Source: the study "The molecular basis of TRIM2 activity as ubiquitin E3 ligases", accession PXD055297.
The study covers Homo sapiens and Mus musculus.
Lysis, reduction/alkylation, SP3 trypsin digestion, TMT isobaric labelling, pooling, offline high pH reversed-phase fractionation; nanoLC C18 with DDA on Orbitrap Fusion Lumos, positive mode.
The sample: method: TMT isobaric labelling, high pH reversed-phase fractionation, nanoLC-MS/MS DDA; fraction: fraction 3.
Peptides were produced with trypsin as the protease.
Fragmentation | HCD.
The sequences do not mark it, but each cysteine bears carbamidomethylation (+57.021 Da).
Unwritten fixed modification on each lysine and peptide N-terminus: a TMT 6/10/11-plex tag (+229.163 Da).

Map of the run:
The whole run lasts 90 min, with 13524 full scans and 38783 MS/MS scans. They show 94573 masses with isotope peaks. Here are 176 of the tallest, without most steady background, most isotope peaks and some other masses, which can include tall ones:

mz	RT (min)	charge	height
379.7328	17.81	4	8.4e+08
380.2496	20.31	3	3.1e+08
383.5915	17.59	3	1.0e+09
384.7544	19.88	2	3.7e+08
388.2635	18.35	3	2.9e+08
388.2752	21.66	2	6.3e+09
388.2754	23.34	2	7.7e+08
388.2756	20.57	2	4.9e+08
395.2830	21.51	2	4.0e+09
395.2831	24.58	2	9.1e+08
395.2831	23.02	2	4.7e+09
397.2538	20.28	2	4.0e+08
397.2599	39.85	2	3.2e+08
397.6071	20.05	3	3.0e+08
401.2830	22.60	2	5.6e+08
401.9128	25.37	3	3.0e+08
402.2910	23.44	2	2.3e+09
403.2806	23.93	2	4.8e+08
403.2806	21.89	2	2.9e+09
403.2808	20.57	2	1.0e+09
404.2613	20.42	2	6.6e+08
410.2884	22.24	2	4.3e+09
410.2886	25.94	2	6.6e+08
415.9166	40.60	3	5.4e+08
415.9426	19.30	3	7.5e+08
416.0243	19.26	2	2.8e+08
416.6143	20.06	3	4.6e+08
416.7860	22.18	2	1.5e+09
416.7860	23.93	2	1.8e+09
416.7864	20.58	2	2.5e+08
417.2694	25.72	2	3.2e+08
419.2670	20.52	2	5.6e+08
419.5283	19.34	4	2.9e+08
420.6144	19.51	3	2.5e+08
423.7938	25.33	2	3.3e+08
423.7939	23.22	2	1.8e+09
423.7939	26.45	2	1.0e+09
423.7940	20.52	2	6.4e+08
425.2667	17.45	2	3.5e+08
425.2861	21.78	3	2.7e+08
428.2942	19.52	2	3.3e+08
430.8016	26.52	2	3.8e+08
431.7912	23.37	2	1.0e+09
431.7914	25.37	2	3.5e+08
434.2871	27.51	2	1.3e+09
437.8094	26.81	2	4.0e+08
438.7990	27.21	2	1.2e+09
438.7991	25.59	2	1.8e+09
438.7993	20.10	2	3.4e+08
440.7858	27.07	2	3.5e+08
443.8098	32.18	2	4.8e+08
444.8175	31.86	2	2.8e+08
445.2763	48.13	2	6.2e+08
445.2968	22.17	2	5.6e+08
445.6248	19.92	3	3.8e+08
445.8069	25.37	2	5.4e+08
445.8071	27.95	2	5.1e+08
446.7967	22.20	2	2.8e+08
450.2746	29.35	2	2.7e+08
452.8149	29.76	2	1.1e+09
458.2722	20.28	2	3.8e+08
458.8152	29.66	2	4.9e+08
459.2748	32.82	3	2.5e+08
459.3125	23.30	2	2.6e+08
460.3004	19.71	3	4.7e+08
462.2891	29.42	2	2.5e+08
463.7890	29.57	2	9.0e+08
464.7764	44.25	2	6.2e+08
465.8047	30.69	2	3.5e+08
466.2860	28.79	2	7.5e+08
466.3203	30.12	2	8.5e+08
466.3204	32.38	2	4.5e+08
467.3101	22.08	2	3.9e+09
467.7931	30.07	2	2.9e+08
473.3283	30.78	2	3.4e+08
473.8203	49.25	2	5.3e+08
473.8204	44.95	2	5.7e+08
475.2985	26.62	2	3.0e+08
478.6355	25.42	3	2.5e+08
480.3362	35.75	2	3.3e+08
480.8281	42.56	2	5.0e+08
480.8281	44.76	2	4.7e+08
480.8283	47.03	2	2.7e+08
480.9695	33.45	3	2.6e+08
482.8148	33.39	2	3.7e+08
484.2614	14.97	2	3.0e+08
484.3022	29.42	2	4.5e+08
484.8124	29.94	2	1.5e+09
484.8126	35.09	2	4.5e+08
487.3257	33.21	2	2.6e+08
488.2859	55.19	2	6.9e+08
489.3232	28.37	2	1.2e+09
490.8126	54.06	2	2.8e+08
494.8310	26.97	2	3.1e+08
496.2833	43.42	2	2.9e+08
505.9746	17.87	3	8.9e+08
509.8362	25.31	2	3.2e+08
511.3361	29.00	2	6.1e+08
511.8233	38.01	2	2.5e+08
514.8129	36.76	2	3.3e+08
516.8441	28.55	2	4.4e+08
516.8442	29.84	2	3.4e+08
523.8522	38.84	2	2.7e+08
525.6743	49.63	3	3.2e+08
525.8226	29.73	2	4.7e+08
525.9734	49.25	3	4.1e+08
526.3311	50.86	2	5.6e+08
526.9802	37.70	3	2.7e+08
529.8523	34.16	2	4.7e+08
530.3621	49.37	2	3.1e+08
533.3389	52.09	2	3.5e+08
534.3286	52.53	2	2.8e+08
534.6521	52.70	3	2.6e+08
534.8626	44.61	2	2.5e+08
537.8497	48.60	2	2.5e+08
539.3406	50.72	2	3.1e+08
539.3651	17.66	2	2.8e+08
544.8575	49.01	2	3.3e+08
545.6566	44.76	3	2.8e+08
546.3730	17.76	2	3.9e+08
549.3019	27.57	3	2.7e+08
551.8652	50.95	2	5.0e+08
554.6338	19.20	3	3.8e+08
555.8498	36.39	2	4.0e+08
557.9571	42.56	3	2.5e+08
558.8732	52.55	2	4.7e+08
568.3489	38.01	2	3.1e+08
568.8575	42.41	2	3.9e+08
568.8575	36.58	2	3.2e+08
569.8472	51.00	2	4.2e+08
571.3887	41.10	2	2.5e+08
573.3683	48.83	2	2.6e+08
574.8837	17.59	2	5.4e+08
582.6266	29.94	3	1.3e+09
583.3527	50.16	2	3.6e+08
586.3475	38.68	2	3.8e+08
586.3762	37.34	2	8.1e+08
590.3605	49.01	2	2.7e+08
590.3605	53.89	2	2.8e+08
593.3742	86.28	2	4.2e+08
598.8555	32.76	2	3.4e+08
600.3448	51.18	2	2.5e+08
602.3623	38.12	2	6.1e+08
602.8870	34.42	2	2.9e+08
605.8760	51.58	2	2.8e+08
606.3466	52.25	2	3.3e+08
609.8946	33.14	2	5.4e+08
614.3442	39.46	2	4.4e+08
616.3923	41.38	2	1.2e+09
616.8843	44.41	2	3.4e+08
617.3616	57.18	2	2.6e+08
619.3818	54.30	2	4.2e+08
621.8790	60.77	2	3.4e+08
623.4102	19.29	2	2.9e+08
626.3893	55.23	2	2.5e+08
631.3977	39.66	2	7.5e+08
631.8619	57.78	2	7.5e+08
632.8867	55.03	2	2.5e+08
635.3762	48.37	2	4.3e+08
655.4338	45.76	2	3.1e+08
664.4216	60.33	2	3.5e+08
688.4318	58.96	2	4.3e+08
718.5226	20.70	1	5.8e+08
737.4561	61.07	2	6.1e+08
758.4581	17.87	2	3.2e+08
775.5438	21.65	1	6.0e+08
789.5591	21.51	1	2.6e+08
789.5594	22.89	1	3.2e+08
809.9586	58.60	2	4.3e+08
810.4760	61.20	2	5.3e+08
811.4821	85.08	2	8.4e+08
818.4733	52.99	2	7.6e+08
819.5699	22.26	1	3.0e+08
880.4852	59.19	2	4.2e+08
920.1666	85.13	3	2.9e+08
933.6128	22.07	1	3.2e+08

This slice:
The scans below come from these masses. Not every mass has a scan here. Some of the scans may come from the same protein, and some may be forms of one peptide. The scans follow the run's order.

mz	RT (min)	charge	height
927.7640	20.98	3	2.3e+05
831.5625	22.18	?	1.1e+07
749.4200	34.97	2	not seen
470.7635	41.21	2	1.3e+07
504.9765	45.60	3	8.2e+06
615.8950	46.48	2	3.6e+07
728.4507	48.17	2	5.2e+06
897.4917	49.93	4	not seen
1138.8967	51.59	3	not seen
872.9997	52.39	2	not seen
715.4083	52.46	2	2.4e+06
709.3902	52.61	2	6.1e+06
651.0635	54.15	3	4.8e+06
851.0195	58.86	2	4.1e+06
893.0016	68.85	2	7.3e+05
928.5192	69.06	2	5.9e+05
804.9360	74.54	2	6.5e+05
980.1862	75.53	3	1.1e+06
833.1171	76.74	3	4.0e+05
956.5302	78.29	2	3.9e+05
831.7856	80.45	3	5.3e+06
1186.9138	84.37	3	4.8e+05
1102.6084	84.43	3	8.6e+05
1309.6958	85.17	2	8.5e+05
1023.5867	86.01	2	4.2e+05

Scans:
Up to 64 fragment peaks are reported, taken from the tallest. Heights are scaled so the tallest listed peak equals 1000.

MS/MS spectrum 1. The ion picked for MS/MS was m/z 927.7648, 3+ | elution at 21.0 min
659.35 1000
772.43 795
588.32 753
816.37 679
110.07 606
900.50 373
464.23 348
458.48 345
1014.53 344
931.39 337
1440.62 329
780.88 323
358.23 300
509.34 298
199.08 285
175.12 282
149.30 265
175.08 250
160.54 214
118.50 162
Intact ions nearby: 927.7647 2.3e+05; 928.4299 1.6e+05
Putative peptide: QTEALQNQAQHQEDDHSQMGTR
Assignment confidence: 0.99
Not ruled out: none
Protein: a variant or close relative of Pyridoxal-dependent decarboxylase domain-containing protein 1 (Pdxdc1, Q99K01)
Assignments: 110.07 -> H immonium; 175.12 -> y1; 358.23 -> b1; 464.23 -> y4; 588.32 -> b3; 659.35 -> b4; 772.43 -> b5; 816.37 -> y7; 900.50 -> b6; 1014.53 -> b7

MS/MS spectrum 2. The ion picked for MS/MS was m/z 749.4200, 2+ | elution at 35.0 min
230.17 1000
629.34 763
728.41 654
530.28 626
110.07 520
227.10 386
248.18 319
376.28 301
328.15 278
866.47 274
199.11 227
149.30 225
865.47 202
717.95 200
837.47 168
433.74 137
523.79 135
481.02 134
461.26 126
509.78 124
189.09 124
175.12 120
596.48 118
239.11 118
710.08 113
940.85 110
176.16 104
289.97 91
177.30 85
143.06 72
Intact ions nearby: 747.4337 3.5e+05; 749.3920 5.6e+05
Putative peptide: not identified

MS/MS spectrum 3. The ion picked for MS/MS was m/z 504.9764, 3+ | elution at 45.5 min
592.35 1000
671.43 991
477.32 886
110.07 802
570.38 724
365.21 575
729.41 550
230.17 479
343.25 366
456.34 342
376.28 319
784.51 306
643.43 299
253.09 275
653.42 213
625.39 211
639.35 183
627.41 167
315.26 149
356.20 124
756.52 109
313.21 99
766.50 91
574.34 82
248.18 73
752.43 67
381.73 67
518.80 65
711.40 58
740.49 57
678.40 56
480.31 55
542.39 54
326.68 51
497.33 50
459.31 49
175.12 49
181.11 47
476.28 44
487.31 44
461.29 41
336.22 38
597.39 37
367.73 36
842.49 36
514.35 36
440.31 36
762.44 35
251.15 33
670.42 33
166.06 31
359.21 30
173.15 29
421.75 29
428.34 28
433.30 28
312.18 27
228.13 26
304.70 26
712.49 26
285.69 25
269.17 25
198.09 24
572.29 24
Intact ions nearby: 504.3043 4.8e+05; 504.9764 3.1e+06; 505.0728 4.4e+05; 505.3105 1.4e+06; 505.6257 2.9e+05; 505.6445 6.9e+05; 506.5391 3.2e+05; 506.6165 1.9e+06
Putative peptide: IINTIHDTK
Assignment confidence: 0.99
Not ruled out: none
Protein: Nuclear mitotic apparatus protein 1 (Numa1, E9Q7G0)
Assignments: 110.07 -> H immonium; 228.13 -> internal-IN; 230.17 -> intact tag; 251.15 -> internal-IH; 253.09 -> internal-HD; 315.26 -> a1; 343.25 -> b1; 356.20 -> y4-H2O^2; 365.21 -> y4^2; 376.28 -> y1; 421.75 -> y5^2; 428.34 -> a2; 456.34 -> b2; 459.31 -> y2-H2O; 461.29 -> b6^2; 477.32 -> y2; 518.80 -> b7^2; 542.39 -> a3; 570.38 -> b3; 574.34 -> y3-H2O; 592.35 -> y3; 643.43 -> a4; 653.42 -> b4-H2O; 671.43 -> b4; 711.40 -> y4-H2O; 729.41 -> y4; 756.52 -> a5; 766.50 -> b5-H2O; 784.51 -> b5; 842.49 -> y5

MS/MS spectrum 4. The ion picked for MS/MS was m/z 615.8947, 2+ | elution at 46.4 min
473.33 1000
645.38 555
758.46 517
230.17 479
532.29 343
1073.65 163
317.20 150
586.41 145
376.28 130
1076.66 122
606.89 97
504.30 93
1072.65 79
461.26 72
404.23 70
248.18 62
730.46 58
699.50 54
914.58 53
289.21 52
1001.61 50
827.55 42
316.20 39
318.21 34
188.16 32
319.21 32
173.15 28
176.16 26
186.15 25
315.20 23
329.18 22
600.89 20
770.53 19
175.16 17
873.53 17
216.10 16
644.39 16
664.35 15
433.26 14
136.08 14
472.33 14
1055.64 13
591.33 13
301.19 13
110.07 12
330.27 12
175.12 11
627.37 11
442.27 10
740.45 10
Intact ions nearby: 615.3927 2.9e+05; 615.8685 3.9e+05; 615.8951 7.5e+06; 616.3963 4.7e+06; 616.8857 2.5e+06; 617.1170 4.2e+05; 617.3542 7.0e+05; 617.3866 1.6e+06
Putative peptide: SSGALLPK
Assignment confidence: 0.99
Not ruled out: none
Protein: Cytochrome c oxidase subunit 6C (Cox6c, Q9CPQ1)
Assignments: 216.10 -> internal-SGA; 230.17 -> intact tag; 289.21 -> a1; 317.20 -> b1; 329.18 -> internal-SGAL; 376.28 -> y1; 404.23 -> b2; 433.26 -> a3; 461.26 -> b3; 473.33 -> y2; 504.30 -> a4; 532.29 -> b4; 586.41 -> y3; 606.89 -> prec-H2O^2; 627.37 -> b5-H2O; 645.38 -> b5; 699.50 -> y4; 730.46 -> a6; 740.45 -> b6-H2O; 758.46 -> b6; 770.53 -> y5; 827.55 -> y6; 914.58 -> y7

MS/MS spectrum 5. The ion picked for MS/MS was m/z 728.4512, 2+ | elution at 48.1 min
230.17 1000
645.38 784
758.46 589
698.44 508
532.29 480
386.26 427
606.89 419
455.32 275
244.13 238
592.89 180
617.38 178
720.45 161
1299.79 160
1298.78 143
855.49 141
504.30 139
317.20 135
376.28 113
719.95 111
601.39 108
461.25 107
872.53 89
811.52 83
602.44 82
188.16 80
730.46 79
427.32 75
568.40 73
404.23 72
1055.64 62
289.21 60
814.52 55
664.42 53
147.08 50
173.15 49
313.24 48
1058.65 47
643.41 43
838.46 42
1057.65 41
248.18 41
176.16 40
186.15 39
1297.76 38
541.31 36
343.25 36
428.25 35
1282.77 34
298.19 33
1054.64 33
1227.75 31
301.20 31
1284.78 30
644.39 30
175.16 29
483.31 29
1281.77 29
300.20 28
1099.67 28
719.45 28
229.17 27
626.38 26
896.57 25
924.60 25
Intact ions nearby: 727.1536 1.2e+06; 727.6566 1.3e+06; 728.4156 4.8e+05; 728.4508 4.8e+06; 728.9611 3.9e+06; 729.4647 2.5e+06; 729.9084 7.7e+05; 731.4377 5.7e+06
Compared with scan 4, this peptide measures about 225.11 Da heavier. Shared peaks include scan 4's b1, b2, b3, b4, b5 and b6. Shifted by that mass: scan 4's y1 to 601.39 (y3 here), y2 to 698.44 (y4 here), y3 to 811.52 (y5 here).
Putative peptide: SSGALLPKPQ
Assignment confidence: 0.99
Not ruled out: none
Protein: Cytochrome c oxidase subunit 6C (Cox6c, Q9CPQ1)
Assignments: 147.08 -> y1; 230.17 -> intact tag; 244.13 -> y2; 289.21 -> a1; 317.20 -> b1; 404.23 -> b2; 427.32 -> internal-PK-CO; 455.32 -> internal-PK; 461.25 -> b3; 504.30 -> a4; 532.29 -> b4; 568.40 -> internal-LPK; 601.39 -> y3; 606.89 -> b8^2; 617.38 -> a5; 645.38 -> b5; 698.44 -> y4; 719.45 -> prec-H2O^2; 730.46 -> a6; 758.46 -> b6; 811.52 -> y5

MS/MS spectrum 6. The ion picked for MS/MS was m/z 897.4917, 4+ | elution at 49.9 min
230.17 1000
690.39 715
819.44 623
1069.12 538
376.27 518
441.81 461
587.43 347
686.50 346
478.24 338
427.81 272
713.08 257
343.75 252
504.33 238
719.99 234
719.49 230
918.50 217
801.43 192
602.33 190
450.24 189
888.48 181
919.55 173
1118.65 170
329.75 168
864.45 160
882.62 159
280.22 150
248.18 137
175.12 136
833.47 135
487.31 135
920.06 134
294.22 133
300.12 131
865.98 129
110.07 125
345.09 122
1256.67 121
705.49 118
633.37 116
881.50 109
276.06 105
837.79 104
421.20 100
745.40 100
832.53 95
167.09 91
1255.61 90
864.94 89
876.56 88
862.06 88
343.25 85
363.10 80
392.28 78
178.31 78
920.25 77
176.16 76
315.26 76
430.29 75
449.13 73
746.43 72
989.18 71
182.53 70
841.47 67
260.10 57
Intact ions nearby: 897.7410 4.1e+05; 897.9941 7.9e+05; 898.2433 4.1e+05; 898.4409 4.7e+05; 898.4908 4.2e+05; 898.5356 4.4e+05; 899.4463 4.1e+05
Putative peptide: KVPVPTKPESSPSDVCDSAVEGEQK
Assignment confidence: 0.99
Not ruled out: none
Protein: Jouberin (Ahi1, Q8K3E5)
Assignments: 230.17 -> intact tag; 260.10 -> internal-VC; 276.06 -> internal-CD; 294.22 -> b1^2; 300.12 -> internal-PSD; 343.75 -> b2^2; 345.09 -> internal-CDS-H2O; 363.10 -> internal-CDS; 376.27 -> y1; 392.28 -> b3^2; 441.81 -> b4^2; 487.31 -> y2-NH3; 504.33 -> y2; 587.43 -> b1; 633.37 -> y3; 686.50 -> b2; 690.39 -> y4; 713.08 -> b14^3; 719.49 -> b7^2; 719.99 -> b7^2 iso1; 801.43 -> y5-H2O; 819.44 -> y5; 832.53 -> b9^2; 837.79 -> b17^3; 882.62 -> b4; 918.50 -> y6; 1069.12 -> b14^2; 1118.65 -> b15^2

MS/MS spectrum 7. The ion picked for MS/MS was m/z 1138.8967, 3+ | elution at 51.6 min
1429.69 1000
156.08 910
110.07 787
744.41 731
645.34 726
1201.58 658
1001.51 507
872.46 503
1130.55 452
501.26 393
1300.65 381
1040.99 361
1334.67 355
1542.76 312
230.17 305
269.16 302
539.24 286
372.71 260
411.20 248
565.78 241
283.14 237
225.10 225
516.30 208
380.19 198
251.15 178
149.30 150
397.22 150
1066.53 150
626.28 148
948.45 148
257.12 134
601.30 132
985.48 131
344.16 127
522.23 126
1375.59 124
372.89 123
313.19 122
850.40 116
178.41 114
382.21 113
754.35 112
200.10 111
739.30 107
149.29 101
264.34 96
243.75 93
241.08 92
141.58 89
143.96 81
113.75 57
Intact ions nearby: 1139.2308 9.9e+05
Putative peptide: TGQEVQEEAVEIHSEGQPGQQQSQLAQLH
Assignment confidence: 0.99
Not ruled out: none
Protein: Nuclear mitotic apparatus protein 1 (Numa1, E9Q7G0)
Assignments: 110.07 -> H immonium; 156.08 -> y1; 200.10 -> internal-AQ; 225.10 -> internal-HS; 230.17 -> intact tag; 251.15 -> y2-H2O; 257.12 -> internal-QQ; 269.16 -> y2; 283.14 -> internal-GQP; 313.19 -> internal-QLA; 344.16 -> internal-QQS; 380.19 -> y3-NH3; 397.22 -> y3; 411.20 -> internal-QPGQ; 516.30 -> b3; 626.28 -> internal-PGQQQS; 645.34 -> b4; 744.41 -> b5; 872.46 -> b6; 948.45 -> b15^2; 1001.51 -> b7; 1040.99 -> b17^2; 1130.55 -> b8; 1201.58 -> b9; 1300.65 -> b10; 1334.67 -> y12; 1429.69 -> b11; 1542.76 -> b12

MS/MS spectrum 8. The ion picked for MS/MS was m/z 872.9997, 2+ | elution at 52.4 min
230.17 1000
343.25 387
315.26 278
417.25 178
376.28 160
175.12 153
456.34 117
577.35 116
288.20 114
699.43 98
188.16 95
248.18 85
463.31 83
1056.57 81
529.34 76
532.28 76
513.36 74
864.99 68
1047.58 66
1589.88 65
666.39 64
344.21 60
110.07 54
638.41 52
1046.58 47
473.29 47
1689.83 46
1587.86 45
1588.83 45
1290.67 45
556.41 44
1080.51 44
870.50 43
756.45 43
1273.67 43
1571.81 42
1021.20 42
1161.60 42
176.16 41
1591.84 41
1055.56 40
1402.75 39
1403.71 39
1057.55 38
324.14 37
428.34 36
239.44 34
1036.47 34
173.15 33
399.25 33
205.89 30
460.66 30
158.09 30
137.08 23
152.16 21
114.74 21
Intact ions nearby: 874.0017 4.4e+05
Putative peptide: LLGAN[+0.9840]GNANINSK
Assignment confidence: 0.99
Not ruled out: none
Protein: Jouberin (Ahi1, Q8K3E5)
Assignments: 230.17 -> intact tag; 315.26 -> a1; 343.25 -> b1; 376.28 -> y1; 456.34 -> b2; 463.31 -> y2; 513.36 -> b3; 577.35 -> y3; 699.43 -> b5; 756.45 -> b6; 870.50 -> b7; 1046.58 -> y8; 1161.60 -> y9; 1402.75 -> y12

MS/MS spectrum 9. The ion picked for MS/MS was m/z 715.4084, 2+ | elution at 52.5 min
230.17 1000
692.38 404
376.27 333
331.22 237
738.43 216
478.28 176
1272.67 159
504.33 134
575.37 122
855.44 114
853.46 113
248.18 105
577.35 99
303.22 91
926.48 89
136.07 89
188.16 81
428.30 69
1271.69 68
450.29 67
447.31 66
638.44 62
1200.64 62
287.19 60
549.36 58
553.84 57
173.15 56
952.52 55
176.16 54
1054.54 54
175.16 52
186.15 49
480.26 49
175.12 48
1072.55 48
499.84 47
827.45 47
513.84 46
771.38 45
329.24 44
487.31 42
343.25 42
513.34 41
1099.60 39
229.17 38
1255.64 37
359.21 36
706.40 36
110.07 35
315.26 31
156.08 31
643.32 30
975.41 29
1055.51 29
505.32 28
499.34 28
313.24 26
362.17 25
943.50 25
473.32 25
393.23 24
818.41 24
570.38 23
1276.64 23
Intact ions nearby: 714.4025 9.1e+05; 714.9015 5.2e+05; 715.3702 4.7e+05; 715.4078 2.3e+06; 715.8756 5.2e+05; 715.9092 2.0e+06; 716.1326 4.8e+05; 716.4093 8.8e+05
Putative peptide: TFVDYAQK
Assignment confidence: 0.99
Not ruled out: none
Protein: Monoacylglycerol lipase ABHD2 (Abhd2, Q9QXM0)
Assignments: 136.07 -> Y immonium; 230.17 -> intact tag; 303.22 -> a1; 331.22 -> b1; 362.17 -> internal-FVD; 376.27 -> y1; 450.29 -> a2; 478.28 -> b2; 487.31 -> y2-NH3; 504.33 -> y2; 549.36 -> a3; 575.37 -> y3; 577.35 -> b3; 692.38 -> b4; 706.40 -> prec-H2O^2; 738.43 -> y4; 827.45 -> a5; 853.46 -> y5; 855.44 -> b5; 926.48 -> b6; 952.52 -> y6; 1054.54 -> b7; 1099.60 -> y7

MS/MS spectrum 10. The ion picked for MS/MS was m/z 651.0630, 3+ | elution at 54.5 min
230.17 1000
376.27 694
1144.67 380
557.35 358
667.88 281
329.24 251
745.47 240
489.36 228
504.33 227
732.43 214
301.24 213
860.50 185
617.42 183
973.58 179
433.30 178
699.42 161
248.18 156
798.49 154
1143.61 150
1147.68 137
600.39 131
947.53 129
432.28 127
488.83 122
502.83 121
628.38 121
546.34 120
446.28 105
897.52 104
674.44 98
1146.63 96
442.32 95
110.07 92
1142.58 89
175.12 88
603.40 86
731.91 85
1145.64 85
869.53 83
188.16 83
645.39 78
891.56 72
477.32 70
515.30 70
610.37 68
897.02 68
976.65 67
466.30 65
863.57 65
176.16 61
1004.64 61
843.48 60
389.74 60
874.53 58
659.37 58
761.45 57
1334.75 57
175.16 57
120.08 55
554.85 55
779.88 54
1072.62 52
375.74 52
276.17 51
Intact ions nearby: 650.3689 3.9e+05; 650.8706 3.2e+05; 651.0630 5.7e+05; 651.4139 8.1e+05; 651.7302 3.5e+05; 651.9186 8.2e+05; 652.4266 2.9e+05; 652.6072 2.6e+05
Putative peptide: PRPPTLLSQDQIK
Assignment confidence: 0.99
Not ruled out: none
Protein: Eukaryotic translation initiation factor 3 subunit B (Eif3b, Q8JZQ9)
Assignments: 230.17 -> intact tag; 376.27 -> y1; 389.74 -> b5^2; 446.28 -> b6^2; 466.30 -> b2-NH3; 489.36 -> y2; 502.83 -> b7^2; 546.34 -> b8^2; 600.39 -> y3-NH3; 610.37 -> b9^2; 617.42 -> y3; 645.39 -> prec-NH3^3; 659.37 -> b10-NH3^2; 667.88 -> b10^2; 731.91 -> b11^2; 761.45 -> b5-NH3; 843.48 -> y5-NH3; 860.50 -> y5; 863.57 -> a6; 874.53 -> b6-NH3; 891.56 -> b6; 947.53 -> y6; 976.65 -> a7; 1004.64 -> b7; 1334.75 -> b10

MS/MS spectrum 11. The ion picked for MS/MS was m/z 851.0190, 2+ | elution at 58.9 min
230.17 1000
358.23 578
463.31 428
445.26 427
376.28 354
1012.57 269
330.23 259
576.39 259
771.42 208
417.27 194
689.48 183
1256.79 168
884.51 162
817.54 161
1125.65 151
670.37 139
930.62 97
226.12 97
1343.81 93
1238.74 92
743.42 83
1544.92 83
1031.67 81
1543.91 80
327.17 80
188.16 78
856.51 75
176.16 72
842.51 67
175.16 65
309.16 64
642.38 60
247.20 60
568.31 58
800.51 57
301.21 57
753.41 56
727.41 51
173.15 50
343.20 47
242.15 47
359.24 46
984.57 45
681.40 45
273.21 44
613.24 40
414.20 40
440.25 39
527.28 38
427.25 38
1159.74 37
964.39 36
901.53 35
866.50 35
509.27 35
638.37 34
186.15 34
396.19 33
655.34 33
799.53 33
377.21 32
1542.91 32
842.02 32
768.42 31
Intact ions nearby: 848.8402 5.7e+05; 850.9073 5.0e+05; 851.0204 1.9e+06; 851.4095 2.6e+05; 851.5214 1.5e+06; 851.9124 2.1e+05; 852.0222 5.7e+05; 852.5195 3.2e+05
Putative peptide: QSPQTLQLISK
Assignment confidence: 0.99
Not ruled out: none
Protein: Mediator of RNA polymerase II transcription subunit 17 (Med17, Q8VCD5)
Assignments: 226.12 -> internal-PQ; 230.17 -> intact tag; 242.15 -> internal-LQ; 309.16 -> internal-PQT-H2O; 327.17 -> internal-PQT; 330.23 -> a1; 343.20 -> internal-QTL; 358.23 -> b1; 376.28 -> y1; 414.20 -> internal-SPQT; 417.27 -> a2; 427.25 -> b2-H2O; 440.25 -> internal-PQTL; 445.26 -> b2; 463.31 -> y2; 568.31 -> internal-PQTLQ; 576.39 -> y3; 642.38 -> a4; 670.37 -> b4; 681.40 -> internal-PQTLQL; 689.48 -> y4; 743.42 -> a5; 753.41 -> b5-H2O; 771.42 -> b5; 799.53 -> y5-H2O; 800.51 -> y5-NH3; 817.54 -> y5; 842.02 -> prec-H2O^2; 842.51 -> prec-NH3^2; 856.51 -> a6; 866.50 -> b6-H2O; 884.51 -> b6; 930.62 -> y6; 984.57 -> a7; 1012.57 -> b7; 1031.67 -> y7; 1125.65 -> b8; 1159.74 -> y8; 1238.74 -> b9; 1256.79 -> y9; 1343.81 -> y10

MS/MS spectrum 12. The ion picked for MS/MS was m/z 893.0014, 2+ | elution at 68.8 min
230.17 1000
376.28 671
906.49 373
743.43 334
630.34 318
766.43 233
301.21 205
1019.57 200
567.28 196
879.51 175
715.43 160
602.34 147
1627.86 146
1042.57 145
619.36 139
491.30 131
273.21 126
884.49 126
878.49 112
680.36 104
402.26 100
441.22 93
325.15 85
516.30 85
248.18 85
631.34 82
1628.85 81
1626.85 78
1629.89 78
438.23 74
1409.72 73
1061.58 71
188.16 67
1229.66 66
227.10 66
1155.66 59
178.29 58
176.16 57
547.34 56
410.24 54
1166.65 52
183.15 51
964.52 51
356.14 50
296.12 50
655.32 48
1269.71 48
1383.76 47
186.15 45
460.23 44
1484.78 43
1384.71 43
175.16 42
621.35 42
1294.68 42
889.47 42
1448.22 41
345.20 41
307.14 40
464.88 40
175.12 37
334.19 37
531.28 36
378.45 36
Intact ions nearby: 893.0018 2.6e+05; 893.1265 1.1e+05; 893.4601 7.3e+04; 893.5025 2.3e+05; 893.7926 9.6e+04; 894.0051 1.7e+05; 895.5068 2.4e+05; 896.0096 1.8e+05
Putative peptide: ATNNLYIFQDK
Assignment confidence: 0.99
Not ruled out: none
Protein: Serine/threonine-protein phosphatase 2A 55 kDa regulatory subunit B delta isoform (Ppp2r2d, Q925E7) (or a close relative)
Assignments: 230.17 -> intact tag; 273.21 -> a1; 301.21 -> b1; 376.28 -> y1; 402.26 -> b2; 491.30 -> y2; 516.30 -> b3; 602.34 -> a4; 619.36 -> y3; 630.34 -> b4; 715.43 -> a5; 743.43 -> b5; 766.43 -> y4; 878.49 -> a6; 879.51 -> y5; 884.49 -> prec-NH3^2; 889.47 -> b6-NH3; 906.49 -> b6; 1019.57 -> b7; 1042.57 -> y6; 1155.66 -> y7; 1166.65 -> b8; 1269.71 -> y8; 1383.76 -> y9; 1409.72 -> b10

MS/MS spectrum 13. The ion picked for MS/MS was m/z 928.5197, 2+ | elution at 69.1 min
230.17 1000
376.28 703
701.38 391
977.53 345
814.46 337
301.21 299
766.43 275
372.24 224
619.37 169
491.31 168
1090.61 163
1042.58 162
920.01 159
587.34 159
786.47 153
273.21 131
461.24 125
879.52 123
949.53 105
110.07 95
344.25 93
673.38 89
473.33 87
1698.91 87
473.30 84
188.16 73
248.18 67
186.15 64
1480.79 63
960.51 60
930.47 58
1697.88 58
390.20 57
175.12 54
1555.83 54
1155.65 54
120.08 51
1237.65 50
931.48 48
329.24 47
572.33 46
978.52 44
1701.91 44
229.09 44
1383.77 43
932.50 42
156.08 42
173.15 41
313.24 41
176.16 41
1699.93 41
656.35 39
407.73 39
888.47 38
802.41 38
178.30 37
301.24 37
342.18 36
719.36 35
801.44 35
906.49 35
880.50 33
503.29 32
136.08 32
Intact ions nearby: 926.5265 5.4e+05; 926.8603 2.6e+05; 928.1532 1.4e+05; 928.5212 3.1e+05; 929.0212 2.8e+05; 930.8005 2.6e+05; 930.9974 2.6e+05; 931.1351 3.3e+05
Compared with scan 12, this peptide measures about 71.04 Da heavier. Shared peaks include scan 12's y1, y2, y3, y4, y5, y6, y7 and y9. Moved by the same mass: scan 12's b2 to 473.30 (b3 here), b3 to 587.34 (b4 here), b4 to 701.38 (b5 here), b5 to 814.46 (b6 here), b6 to 977.53 (b7 here).
Putative peptide: AATNNLYIFQDK
Assignment confidence: 0.99
Not ruled out: none
Protein: Serine/threonine-protein phosphatase 2A 55 kDa regulatory subunit B delta isoform (Ppp2r2d, Q925E7) (or a close relative)
Assignments: 120.08 -> F immonium; 136.08 -> Y immonium; 229.09 -> internal-NN; 230.17 -> intact tag; 273.21 -> a1; 301.21 -> b1; 342.18 -> internal-NNL; 344.25 -> a2; 372.24 -> b2; 376.28 -> y1; 473.30 -> b3; 491.31 -> y2; 587.34 -> b4; 619.37 -> y3; 673.38 -> a5; 701.38 -> b5; 766.43 -> y4; 786.47 -> a6; 814.46 -> b6; 879.52 -> y5; 920.01 -> prec-NH3^2; 949.53 -> a7; 960.51 -> b7-NH3; 977.53 -> b7; 1042.58 -> y6; 1090.61 -> b8; 1155.65 -> y7; 1383.77 -> y9; 1480.79 -> b11; 1555.83 -> y11

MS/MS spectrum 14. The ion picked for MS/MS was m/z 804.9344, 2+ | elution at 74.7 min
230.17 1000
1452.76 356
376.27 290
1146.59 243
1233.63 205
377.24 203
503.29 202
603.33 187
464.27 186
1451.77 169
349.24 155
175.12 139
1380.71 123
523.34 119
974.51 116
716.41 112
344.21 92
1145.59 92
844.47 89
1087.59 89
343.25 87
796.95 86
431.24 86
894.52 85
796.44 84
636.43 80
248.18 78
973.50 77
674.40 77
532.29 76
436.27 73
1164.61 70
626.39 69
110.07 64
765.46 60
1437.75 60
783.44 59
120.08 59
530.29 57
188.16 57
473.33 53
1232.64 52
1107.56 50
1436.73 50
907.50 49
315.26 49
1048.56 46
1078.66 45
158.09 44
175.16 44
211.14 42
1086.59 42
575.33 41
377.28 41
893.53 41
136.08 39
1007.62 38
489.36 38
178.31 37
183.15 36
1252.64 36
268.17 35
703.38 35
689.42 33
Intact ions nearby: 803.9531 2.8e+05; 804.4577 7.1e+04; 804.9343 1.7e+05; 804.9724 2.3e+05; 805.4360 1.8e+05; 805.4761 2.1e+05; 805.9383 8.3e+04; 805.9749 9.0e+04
Putative peptide: FSPLMTAEGLGTR
Assignment confidence: 0.99
Not ruled out: none
Protein: Pyridoxal-dependent decarboxylase domain-containing protein 1 (Pdxdc1, Q99K01)
Assignments: 120.08 -> F immonium; 158.09 -> y1-NH3; 175.12 -> y1; 230.17 -> intact tag; 349.24 -> a1; 377.24 -> b1; 436.27 -> a2; 464.27 -> b2; 503.29 -> y5; 674.40 -> b4; 1145.59 -> y11; 1232.64 -> y12

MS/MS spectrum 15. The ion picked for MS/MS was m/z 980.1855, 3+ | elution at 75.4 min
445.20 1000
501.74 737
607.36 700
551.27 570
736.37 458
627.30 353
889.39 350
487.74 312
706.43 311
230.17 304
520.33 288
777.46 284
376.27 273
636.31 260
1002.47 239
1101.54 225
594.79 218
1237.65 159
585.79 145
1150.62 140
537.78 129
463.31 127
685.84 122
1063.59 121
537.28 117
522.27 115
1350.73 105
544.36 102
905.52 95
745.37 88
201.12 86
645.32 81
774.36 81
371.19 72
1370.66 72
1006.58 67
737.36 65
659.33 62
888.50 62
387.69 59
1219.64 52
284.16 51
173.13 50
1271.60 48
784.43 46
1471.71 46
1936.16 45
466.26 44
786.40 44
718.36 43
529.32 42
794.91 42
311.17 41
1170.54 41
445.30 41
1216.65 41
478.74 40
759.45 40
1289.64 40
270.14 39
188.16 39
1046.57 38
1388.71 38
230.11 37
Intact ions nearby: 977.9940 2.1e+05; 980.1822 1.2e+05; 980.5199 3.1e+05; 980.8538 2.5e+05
Putative peptide: YEHDDIVSTVTVLSSGTQAVSGSK
Assignment confidence: 0.99
Not ruled out: none
Protein: Methylosome protein WDR77 (Wdr77, Q99J09)
Assignments: 173.13 -> internal-TV-CO; 201.12 -> internal-TV; 230.11 -> internal-TQ; 230.17 -> intact tag; 376.27 -> y1; 387.69 -> b4^2; 445.20 -> b5^2; 463.31 -> y2; 501.74 -> b6^2; 520.33 -> y3; 522.27 -> b2; 551.27 -> b7^2; 585.79 -> b8-H2O^2; 594.79 -> b8^2; 607.36 -> y4; 636.31 -> b9-H2O^2; 645.32 -> b9^2; 659.33 -> b3; 685.84 -> b10-H2O^2; 706.43 -> y5; 736.37 -> b11-H2O^2; 745.37 -> b11^2; 759.45 -> y6-H2O; 774.36 -> b4; 777.46 -> y6; 794.91 -> b12^2; 888.50 -> y7-NH3; 889.39 -> b5; 905.52 -> y7; 1002.47 -> b6; 1006.58 -> y8; 1046.57 -> y9-NH3; 1063.59 -> y9; 1101.54 -> b7; 1150.62 -> y10; 1219.64 -> y11-H2O; 1237.65 -> y11; 1271.60 -> b9-H2O; 1350.73 -> y12; 1370.66 -> b10-H2O; 1471.71 -> b11-H2O

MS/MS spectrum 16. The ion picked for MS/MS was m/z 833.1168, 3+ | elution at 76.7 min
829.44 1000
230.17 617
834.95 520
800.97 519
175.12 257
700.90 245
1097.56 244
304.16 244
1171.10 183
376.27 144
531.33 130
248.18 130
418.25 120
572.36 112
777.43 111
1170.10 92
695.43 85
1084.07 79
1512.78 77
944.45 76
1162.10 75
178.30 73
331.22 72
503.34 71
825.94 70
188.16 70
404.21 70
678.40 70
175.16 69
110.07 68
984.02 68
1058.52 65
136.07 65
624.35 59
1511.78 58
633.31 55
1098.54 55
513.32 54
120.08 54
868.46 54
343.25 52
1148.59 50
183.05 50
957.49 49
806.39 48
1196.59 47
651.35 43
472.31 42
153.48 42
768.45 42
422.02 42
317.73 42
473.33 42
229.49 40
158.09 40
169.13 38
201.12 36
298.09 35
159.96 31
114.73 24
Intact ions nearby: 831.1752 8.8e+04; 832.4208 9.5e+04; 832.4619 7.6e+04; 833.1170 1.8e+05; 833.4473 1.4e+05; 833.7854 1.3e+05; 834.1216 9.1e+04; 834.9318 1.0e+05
Putative peptide: TSIFW[+3.9949]NDVKDPVSIEER
Assignment confidence: 0.90
Not ruled out: none
Protein: Eukaryotic translation initiation factor 3 subunit B (Eif3b, Q8JZQ9)
Assignments: 120.08 -> F immonium; 158.09 -> y1-NH3; 175.12 -> y1; 201.12 -> internal-SI; 230.17 -> intact tag; 304.16 -> y2; 331.22 -> b1; 418.25 -> b2; 503.34 -> a3; 513.32 -> b3-H2O; 531.33 -> b3; 572.36 -> internal-DVK; 633.31 -> y5; 678.40 -> b4; 700.90 -> y10^2; 777.43 -> b9^2; 825.94 -> b10-H2O^2; 829.44 -> y7; 834.95 -> b10^2; 868.46 -> b5; 944.45 -> y8; 984.02 -> y14^2; 1084.07 -> y16^2; 1097.56 -> b7; 1162.10 -> b16^2; 1196.59 -> b8

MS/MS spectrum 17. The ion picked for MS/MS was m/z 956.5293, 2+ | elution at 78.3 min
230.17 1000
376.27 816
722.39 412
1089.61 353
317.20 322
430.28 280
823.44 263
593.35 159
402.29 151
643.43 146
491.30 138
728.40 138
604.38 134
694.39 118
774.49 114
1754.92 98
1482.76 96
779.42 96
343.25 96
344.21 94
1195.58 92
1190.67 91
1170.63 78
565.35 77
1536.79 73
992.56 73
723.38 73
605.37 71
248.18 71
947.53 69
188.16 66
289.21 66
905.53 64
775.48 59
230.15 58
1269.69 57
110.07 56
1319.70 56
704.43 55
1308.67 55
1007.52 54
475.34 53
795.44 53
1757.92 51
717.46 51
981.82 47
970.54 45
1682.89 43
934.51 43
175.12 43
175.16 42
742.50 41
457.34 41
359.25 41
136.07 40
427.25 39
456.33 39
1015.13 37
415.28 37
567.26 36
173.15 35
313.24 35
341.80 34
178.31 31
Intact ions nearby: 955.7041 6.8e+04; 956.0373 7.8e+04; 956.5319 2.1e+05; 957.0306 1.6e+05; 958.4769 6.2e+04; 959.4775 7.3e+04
Putative peptide: SIYETPSMGLLDK
Assignment confidence: 0.99
Not ruled out: none
Protein: Eukaryotic translation initiation factor 3 subunit B (Eif3b, Q8JZQ9)
Assignments: 136.07 -> Y immonium; 230.17 -> intact tag; 289.21 -> a1; 317.20 -> b1; 359.25 -> y1-NH3; 376.27 -> y1; 402.29 -> a2; 430.28 -> b2; 491.30 -> y2; 565.35 -> a3; 593.35 -> b3; 604.38 -> y3; 694.39 -> a4; 717.46 -> y4; 722.39 -> b4; 774.49 -> y5; 795.44 -> a5; 823.44 -> b5; 905.53 -> y6; 947.53 -> prec-H2O^2; 992.56 -> y7; 1007.52 -> b7; 1089.61 -> y8; 1190.67 -> y9; 1195.58 -> b9; 1308.67 -> b10; 1319.70 -> y10; 1482.76 -> y11; 1536.79 -> b12

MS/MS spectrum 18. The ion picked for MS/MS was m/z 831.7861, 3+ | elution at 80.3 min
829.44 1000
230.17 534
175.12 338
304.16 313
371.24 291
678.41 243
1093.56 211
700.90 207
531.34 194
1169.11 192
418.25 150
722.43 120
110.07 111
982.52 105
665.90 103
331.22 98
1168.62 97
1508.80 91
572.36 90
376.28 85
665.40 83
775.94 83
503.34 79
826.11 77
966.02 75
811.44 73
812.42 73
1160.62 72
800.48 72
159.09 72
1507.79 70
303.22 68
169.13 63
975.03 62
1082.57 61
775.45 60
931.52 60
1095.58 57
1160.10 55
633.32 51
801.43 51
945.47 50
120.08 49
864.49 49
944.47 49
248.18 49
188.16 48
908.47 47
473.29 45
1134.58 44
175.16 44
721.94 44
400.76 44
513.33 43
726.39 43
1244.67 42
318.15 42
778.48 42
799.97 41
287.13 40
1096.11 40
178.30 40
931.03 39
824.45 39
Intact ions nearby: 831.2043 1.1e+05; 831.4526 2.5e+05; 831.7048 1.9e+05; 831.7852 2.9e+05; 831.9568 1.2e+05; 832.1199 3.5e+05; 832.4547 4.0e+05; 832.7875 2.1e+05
Relative to scan 16, the neutral mass is about 3.99 Da lighter. Shared peaks include that scan's b3, b4, y1, y2, y5, y7, y8 and y10^2. Shifted by that mass, divided by the ion's charge: scan 16's b5 to 864.49, b7 to 1093.56, b9^2 to 775.45, b16^2 to 1160.10.
Putative peptide: TSIFWNDVKDPVSIEER
Assignment confidence: 0.99
Not ruled out: none
Protein: Eukaryotic translation initiation factor 3 subunit B (Eif3b, Q8JZQ9)
Assignments: 120.08 -> F immonium; 159.09 -> W immonium; 175.12 -> y1; 230.17 -> intact tag; 287.13 -> y2-NH3; 303.22 -> a1; 304.16 -> y2; 331.22 -> b1; 418.25 -> b2; 473.29 -> internal-KD; 503.34 -> a3; 513.33 -> b3-H2O; 531.34 -> b3; 572.36 -> internal-DVK; 633.32 -> y5; 678.41 -> b4; 700.90 -> y10^2; 775.45 -> b9^2; 811.44 -> y7-H2O; 812.42 -> y7-NH3; 824.45 -> b10-NH3^2; 826.11 -> prec-NH3^3; 829.44 -> y7; 864.49 -> b5; 908.47 -> y13^2; 931.03 -> b12^2; 944.47 -> y8; 945.47 -> y8 iso1; 966.02 -> b13-NH3^2; 1093.56 -> b7; 1095.58 -> b15^2; 1160.10 -> b16^2

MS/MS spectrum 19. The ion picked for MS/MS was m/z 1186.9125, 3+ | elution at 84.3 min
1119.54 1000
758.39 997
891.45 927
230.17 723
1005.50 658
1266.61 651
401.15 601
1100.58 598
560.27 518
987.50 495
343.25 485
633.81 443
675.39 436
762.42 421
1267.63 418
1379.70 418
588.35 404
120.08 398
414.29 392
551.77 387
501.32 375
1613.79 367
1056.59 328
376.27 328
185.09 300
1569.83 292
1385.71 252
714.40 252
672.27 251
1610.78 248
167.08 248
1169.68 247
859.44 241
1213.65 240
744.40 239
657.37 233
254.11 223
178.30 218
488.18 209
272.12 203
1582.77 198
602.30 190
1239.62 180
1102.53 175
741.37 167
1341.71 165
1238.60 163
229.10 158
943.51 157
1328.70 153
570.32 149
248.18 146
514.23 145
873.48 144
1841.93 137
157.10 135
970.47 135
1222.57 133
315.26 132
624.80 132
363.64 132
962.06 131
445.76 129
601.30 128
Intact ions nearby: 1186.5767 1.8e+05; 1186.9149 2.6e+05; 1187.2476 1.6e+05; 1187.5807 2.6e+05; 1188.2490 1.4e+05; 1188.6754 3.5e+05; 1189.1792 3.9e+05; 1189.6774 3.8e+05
Putative peptide: IASSSSENNFLSGSPSSPMGDILQTPQFQM[+15.9949]R
Assignment confidence: 0.55
Not ruled out: IASSSSENNFLSGSPSSPM[+15.9949]GDILQTPQFQMR, 0.35
Protein: Nuclear mitotic apparatus protein 1 (Numa1, E9Q7G0)
Assignments (best match): 120.08 -> F immonium; 230.17 -> intact tag; 254.11 -> internal-SPS-H2O; 272.12 -> internal-SPS; 315.26 -> a1; 343.25 -> b1; 401.15 -> internal-PMGD; 414.29 -> b2; 501.32 -> b3; 514.23 -> internal-PMGDI; 588.35 -> b4; 657.37 -> b5-H2O; 675.39 -> b5; 744.40 -> b6-H2O; 758.39 -> y6-CH4SO; 762.42 -> b6; 859.44 -> y7-CH4SO; 891.45 -> b7; 987.50 -> b8-H2O; 1005.50 -> b8; 1100.58 -> y9-CH4SO; 1119.54 -> b9; 1266.61 -> b10; 1328.70 -> y11-CH4SO; 1379.70 -> b11; 1385.71 -> y12-CH4SO; 1610.78 -> b14; 1613.79 -> y14-CH4SO

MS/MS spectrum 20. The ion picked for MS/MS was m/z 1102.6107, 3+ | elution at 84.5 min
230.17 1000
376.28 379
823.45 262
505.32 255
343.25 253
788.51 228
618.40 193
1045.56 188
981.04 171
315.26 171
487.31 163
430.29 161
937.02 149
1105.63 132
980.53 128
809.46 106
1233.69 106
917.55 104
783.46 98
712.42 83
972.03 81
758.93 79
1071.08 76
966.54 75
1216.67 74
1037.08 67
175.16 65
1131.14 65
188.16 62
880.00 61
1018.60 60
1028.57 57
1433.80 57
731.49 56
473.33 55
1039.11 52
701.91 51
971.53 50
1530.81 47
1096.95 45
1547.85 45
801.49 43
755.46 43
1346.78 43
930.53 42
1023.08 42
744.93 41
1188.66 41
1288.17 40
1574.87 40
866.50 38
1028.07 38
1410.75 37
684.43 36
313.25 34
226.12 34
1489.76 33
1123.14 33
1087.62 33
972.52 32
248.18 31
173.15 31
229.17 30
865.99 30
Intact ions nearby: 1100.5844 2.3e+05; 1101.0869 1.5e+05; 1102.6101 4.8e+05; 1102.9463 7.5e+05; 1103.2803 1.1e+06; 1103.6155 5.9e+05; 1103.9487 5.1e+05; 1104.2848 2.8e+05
Putative peptide: LSGPQAFDKNEINSIQSTEGLLEK
Assignment confidence: 0.99
Not ruled out: none
Protein: Mediator of RNA polymerase II transcription subunit 17 (Med17, Q8VCD5)
Assignments: 226.12 -> internal-PQ; 230.17 -> intact tag; 315.26 -> a1; 343.25 -> b1; 376.28 -> y1; 430.29 -> b2; 487.31 -> b3; 505.32 -> y2; 618.40 -> y3; 684.43 -> a5; 701.91 -> b9^2; 712.42 -> b5; 731.49 -> y4; 755.46 -> a6; 758.93 -> b10^2; 783.46 -> b6; 788.51 -> y5; 823.45 -> b11^2; 880.00 -> b12^2; 917.55 -> y6; 930.53 -> b7; 937.02 -> b13^2; 971.53 -> b14-H2O^2; 972.03 -> b14-NH3^2; 980.53 -> b14^2; 981.04 -> b14^2 iso1; 1018.60 -> y7; 1028.07 -> b15-H2O^2; 1028.57 -> b15-NH3^2; 1037.08 -> b15^2; 1045.56 -> b8; 1087.62 -> y8-H2O; 1096.95 -> prec-NH3^3; 1105.63 -> y8; 1131.14 -> y16^2; 1188.66 -> y17^2; 1216.67 -> y9-NH3; 1233.69 -> y9; 1288.17 -> b20^2; 1346.78 -> y10; 1433.80 -> y11; 1530.81 -> y12-NH3; 1547.85 -> y12

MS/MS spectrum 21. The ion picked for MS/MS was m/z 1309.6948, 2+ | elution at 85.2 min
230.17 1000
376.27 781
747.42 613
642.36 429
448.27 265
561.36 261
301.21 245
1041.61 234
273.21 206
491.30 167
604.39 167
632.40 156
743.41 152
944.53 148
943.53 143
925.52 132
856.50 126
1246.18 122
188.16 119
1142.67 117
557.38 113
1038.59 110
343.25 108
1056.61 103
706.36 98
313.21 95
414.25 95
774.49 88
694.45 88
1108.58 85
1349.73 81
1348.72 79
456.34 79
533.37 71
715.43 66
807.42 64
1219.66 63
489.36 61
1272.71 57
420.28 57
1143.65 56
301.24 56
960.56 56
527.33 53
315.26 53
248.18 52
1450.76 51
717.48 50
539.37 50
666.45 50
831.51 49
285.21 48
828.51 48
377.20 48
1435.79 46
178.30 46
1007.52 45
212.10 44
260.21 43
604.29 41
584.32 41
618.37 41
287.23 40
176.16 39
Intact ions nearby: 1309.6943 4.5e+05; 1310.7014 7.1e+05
Compared with scan 17, this peptide measures about 706.33 Da heavier. The peaks in common include that scan's y1, y2, y3 and y5.
Putative peptide: M[+15.9949]TLDTLSIYETPSM[+15.9949]GLLDK
Assignment confidence: 0.99
Not ruled out: none
Protein: Eukaryotic translation initiation factor 3 subunit B (Eif3b, Q8JZQ9)
Assignments: 230.17 -> intact tag; 376.27 -> y1; 377.20 -> b1; 414.25 -> b2-CH4SO; 491.30 -> y2; 604.39 -> y3; 642.36 -> b4-CH4SO; 706.36 -> b4; 717.48 -> y4; 743.41 -> b5-CH4SO; 774.49 -> y5; 807.42 -> b5; 856.50 -> b6-CH4SO; 943.53 -> b7-CH4SO; 944.53 -> b7-CH4SO iso1; 1007.52 -> b7; 1041.61 -> y8-CH4SO; 1056.61 -> b8-CH4SO; 1142.67 -> y9-CH4SO; 1348.72 -> b10-CH4SO; 1349.73 -> b10-CH4SO iso1

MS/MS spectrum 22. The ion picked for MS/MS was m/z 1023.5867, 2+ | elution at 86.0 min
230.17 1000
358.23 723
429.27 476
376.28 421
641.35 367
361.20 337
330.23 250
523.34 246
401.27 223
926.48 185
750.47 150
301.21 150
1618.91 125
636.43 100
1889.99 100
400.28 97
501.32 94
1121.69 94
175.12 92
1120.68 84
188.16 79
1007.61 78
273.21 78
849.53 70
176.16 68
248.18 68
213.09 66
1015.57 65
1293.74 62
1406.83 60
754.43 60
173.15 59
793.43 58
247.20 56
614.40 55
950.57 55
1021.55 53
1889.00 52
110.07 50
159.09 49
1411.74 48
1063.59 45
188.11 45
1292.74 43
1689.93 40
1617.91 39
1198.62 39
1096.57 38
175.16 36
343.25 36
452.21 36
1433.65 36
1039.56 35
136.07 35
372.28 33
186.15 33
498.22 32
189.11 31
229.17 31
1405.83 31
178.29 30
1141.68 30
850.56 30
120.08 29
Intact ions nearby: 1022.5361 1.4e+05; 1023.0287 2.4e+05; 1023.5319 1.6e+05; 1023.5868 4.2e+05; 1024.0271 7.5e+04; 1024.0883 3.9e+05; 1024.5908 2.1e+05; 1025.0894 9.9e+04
Putative peptide: QAPDIGDLGTVNLFK
Assignment confidence: 0.99
Not ruled out: none
Protein: Mediator of RNA polymerase II transcription subunit 17 (Med17, Q8VCD5)
Assignments: 120.08 -> F immonium; 213.09 -> internal-PD; 230.17 -> intact tag; 330.23 -> a1; 358.23 -> b1; 376.28 -> y1; 401.27 -> a2; 429.27 -> b2; 498.22 -> internal-PDIGD; 523.34 -> y2; 636.43 -> y3; 641.35 -> b4; 750.47 -> y4; 754.43 -> b5; 849.53 -> y5; 926.48 -> b7; 1007.61 -> y7; 1021.55 -> b8-H2O; 1039.56 -> b8; 1096.57 -> b9; 1292.74 -> y10; 1293.74 -> y10 iso1; 1405.83 -> y11; 1617.91 -> y13

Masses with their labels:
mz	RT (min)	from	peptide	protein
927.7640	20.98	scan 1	QTEALQNQAQHQEDDHSQMGTR	a variant or close relative of Pdxdc1
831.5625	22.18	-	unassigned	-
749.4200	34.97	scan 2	unassigned	-
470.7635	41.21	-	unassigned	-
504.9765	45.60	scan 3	IINTIHDTK	Numa1
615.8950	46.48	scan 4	SSGALLPK	Cox6c
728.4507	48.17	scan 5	SSGALLPKPQ	Cox6c
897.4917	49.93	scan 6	KVPVPTKPESSPSDVCDSAVEGEQK	Ahi1
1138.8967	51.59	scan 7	TGQEVQEEAVEIHSEGQPGQQQSQLAQLH	Numa1
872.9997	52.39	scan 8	LLGAN[+0.9840]GNANINSK	Ahi1
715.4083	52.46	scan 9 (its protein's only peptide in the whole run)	TFVDYAQK	Abhd2 (rests on one peptide)
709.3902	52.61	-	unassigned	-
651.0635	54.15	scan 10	PRPPTLLSQDQIK	Eif3b
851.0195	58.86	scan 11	QSPQTLQLISK	Med17
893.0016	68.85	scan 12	ATNNLYIFQDK	Ppp2r2d (or a close relative)
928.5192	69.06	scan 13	AATNNLYIFQDK	Ppp2r2d (or a close relative)
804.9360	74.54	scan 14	FSPLMTAEGLGTR	Pdxdc1
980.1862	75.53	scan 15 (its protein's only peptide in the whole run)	YEHDDIVSTVTVLSSGTQAVSGSK	Wdr77 (rests on one peptide)
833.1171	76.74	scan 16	TSIFW[+3.9949]NDVKDPVSIEER	Eif3b
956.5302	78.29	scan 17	SIYETPSMGLLDK	Eif3b
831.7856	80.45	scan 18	TSIFWNDVKDPVSIEER	Eif3b
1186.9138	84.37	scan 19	IASSSSENNFLSGSPSSPMGDILQTPQFQM[+15.9949]R (site uncertain)	Numa1
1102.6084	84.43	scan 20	LSGPQAFDKNEINSIQSTEGLLEK	Med17
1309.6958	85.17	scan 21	M[+15.9949]TLDTLSIYETPSM[+15.9949]GLLDK	Eif3b
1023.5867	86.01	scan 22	QAPDIGDLGTVNLFK	Med17

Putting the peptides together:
- Scans 1 and 14: 2 peptides of Pyridoxal-dependent decarboxylase domain-containing protein 1 (Pdxdc1, Q99K01) or of its close relatives.
- Scans 3, 7 and 19: 3 peptides of Nuclear mitotic apparatus protein 1 (Numa1, E9Q7G0). These scans cover residues 39-47, 185-215 and 837-865 of its 2094 residues.
- Scans 4 and 5: 2 peptides of Cytochrome c oxidase subunit 6C (Cox6c, Q9CPQ1). These scans cover residues 2-11 of its 76 residues.
- Scans 6 and 8: 2 peptides of Jouberin (Ahi1, Q8K3E5). These scans cover residues 94-118 and 331-343 of its 1047 residues.
- Scans 10, 16, 17, 18 and 21: 4 peptides of Eukaryotic translation initiation factor 3 subunit B (Eif3b, Q8JZQ9). These scans cover residues 305-321, 430-448 and 695-707 of its 803 residues.
- Scans 11, 20 and 22: 3 peptides of Mediator of RNA polymerase II transcription subunit 17 (Med17, Q8VCD5). These scans cover residues 137-147, 262-276 and 405-428 of its 649 residues.
- Scans 12 and 13: 2 peptides of Serine/threonine-protein phosphatase 2A 55 kDa regulatory subunit B delta isoform (Ppp2r2d, Q925E7). These scans cover residues 440-451 of its 453 residues. Each could also come from a close relative.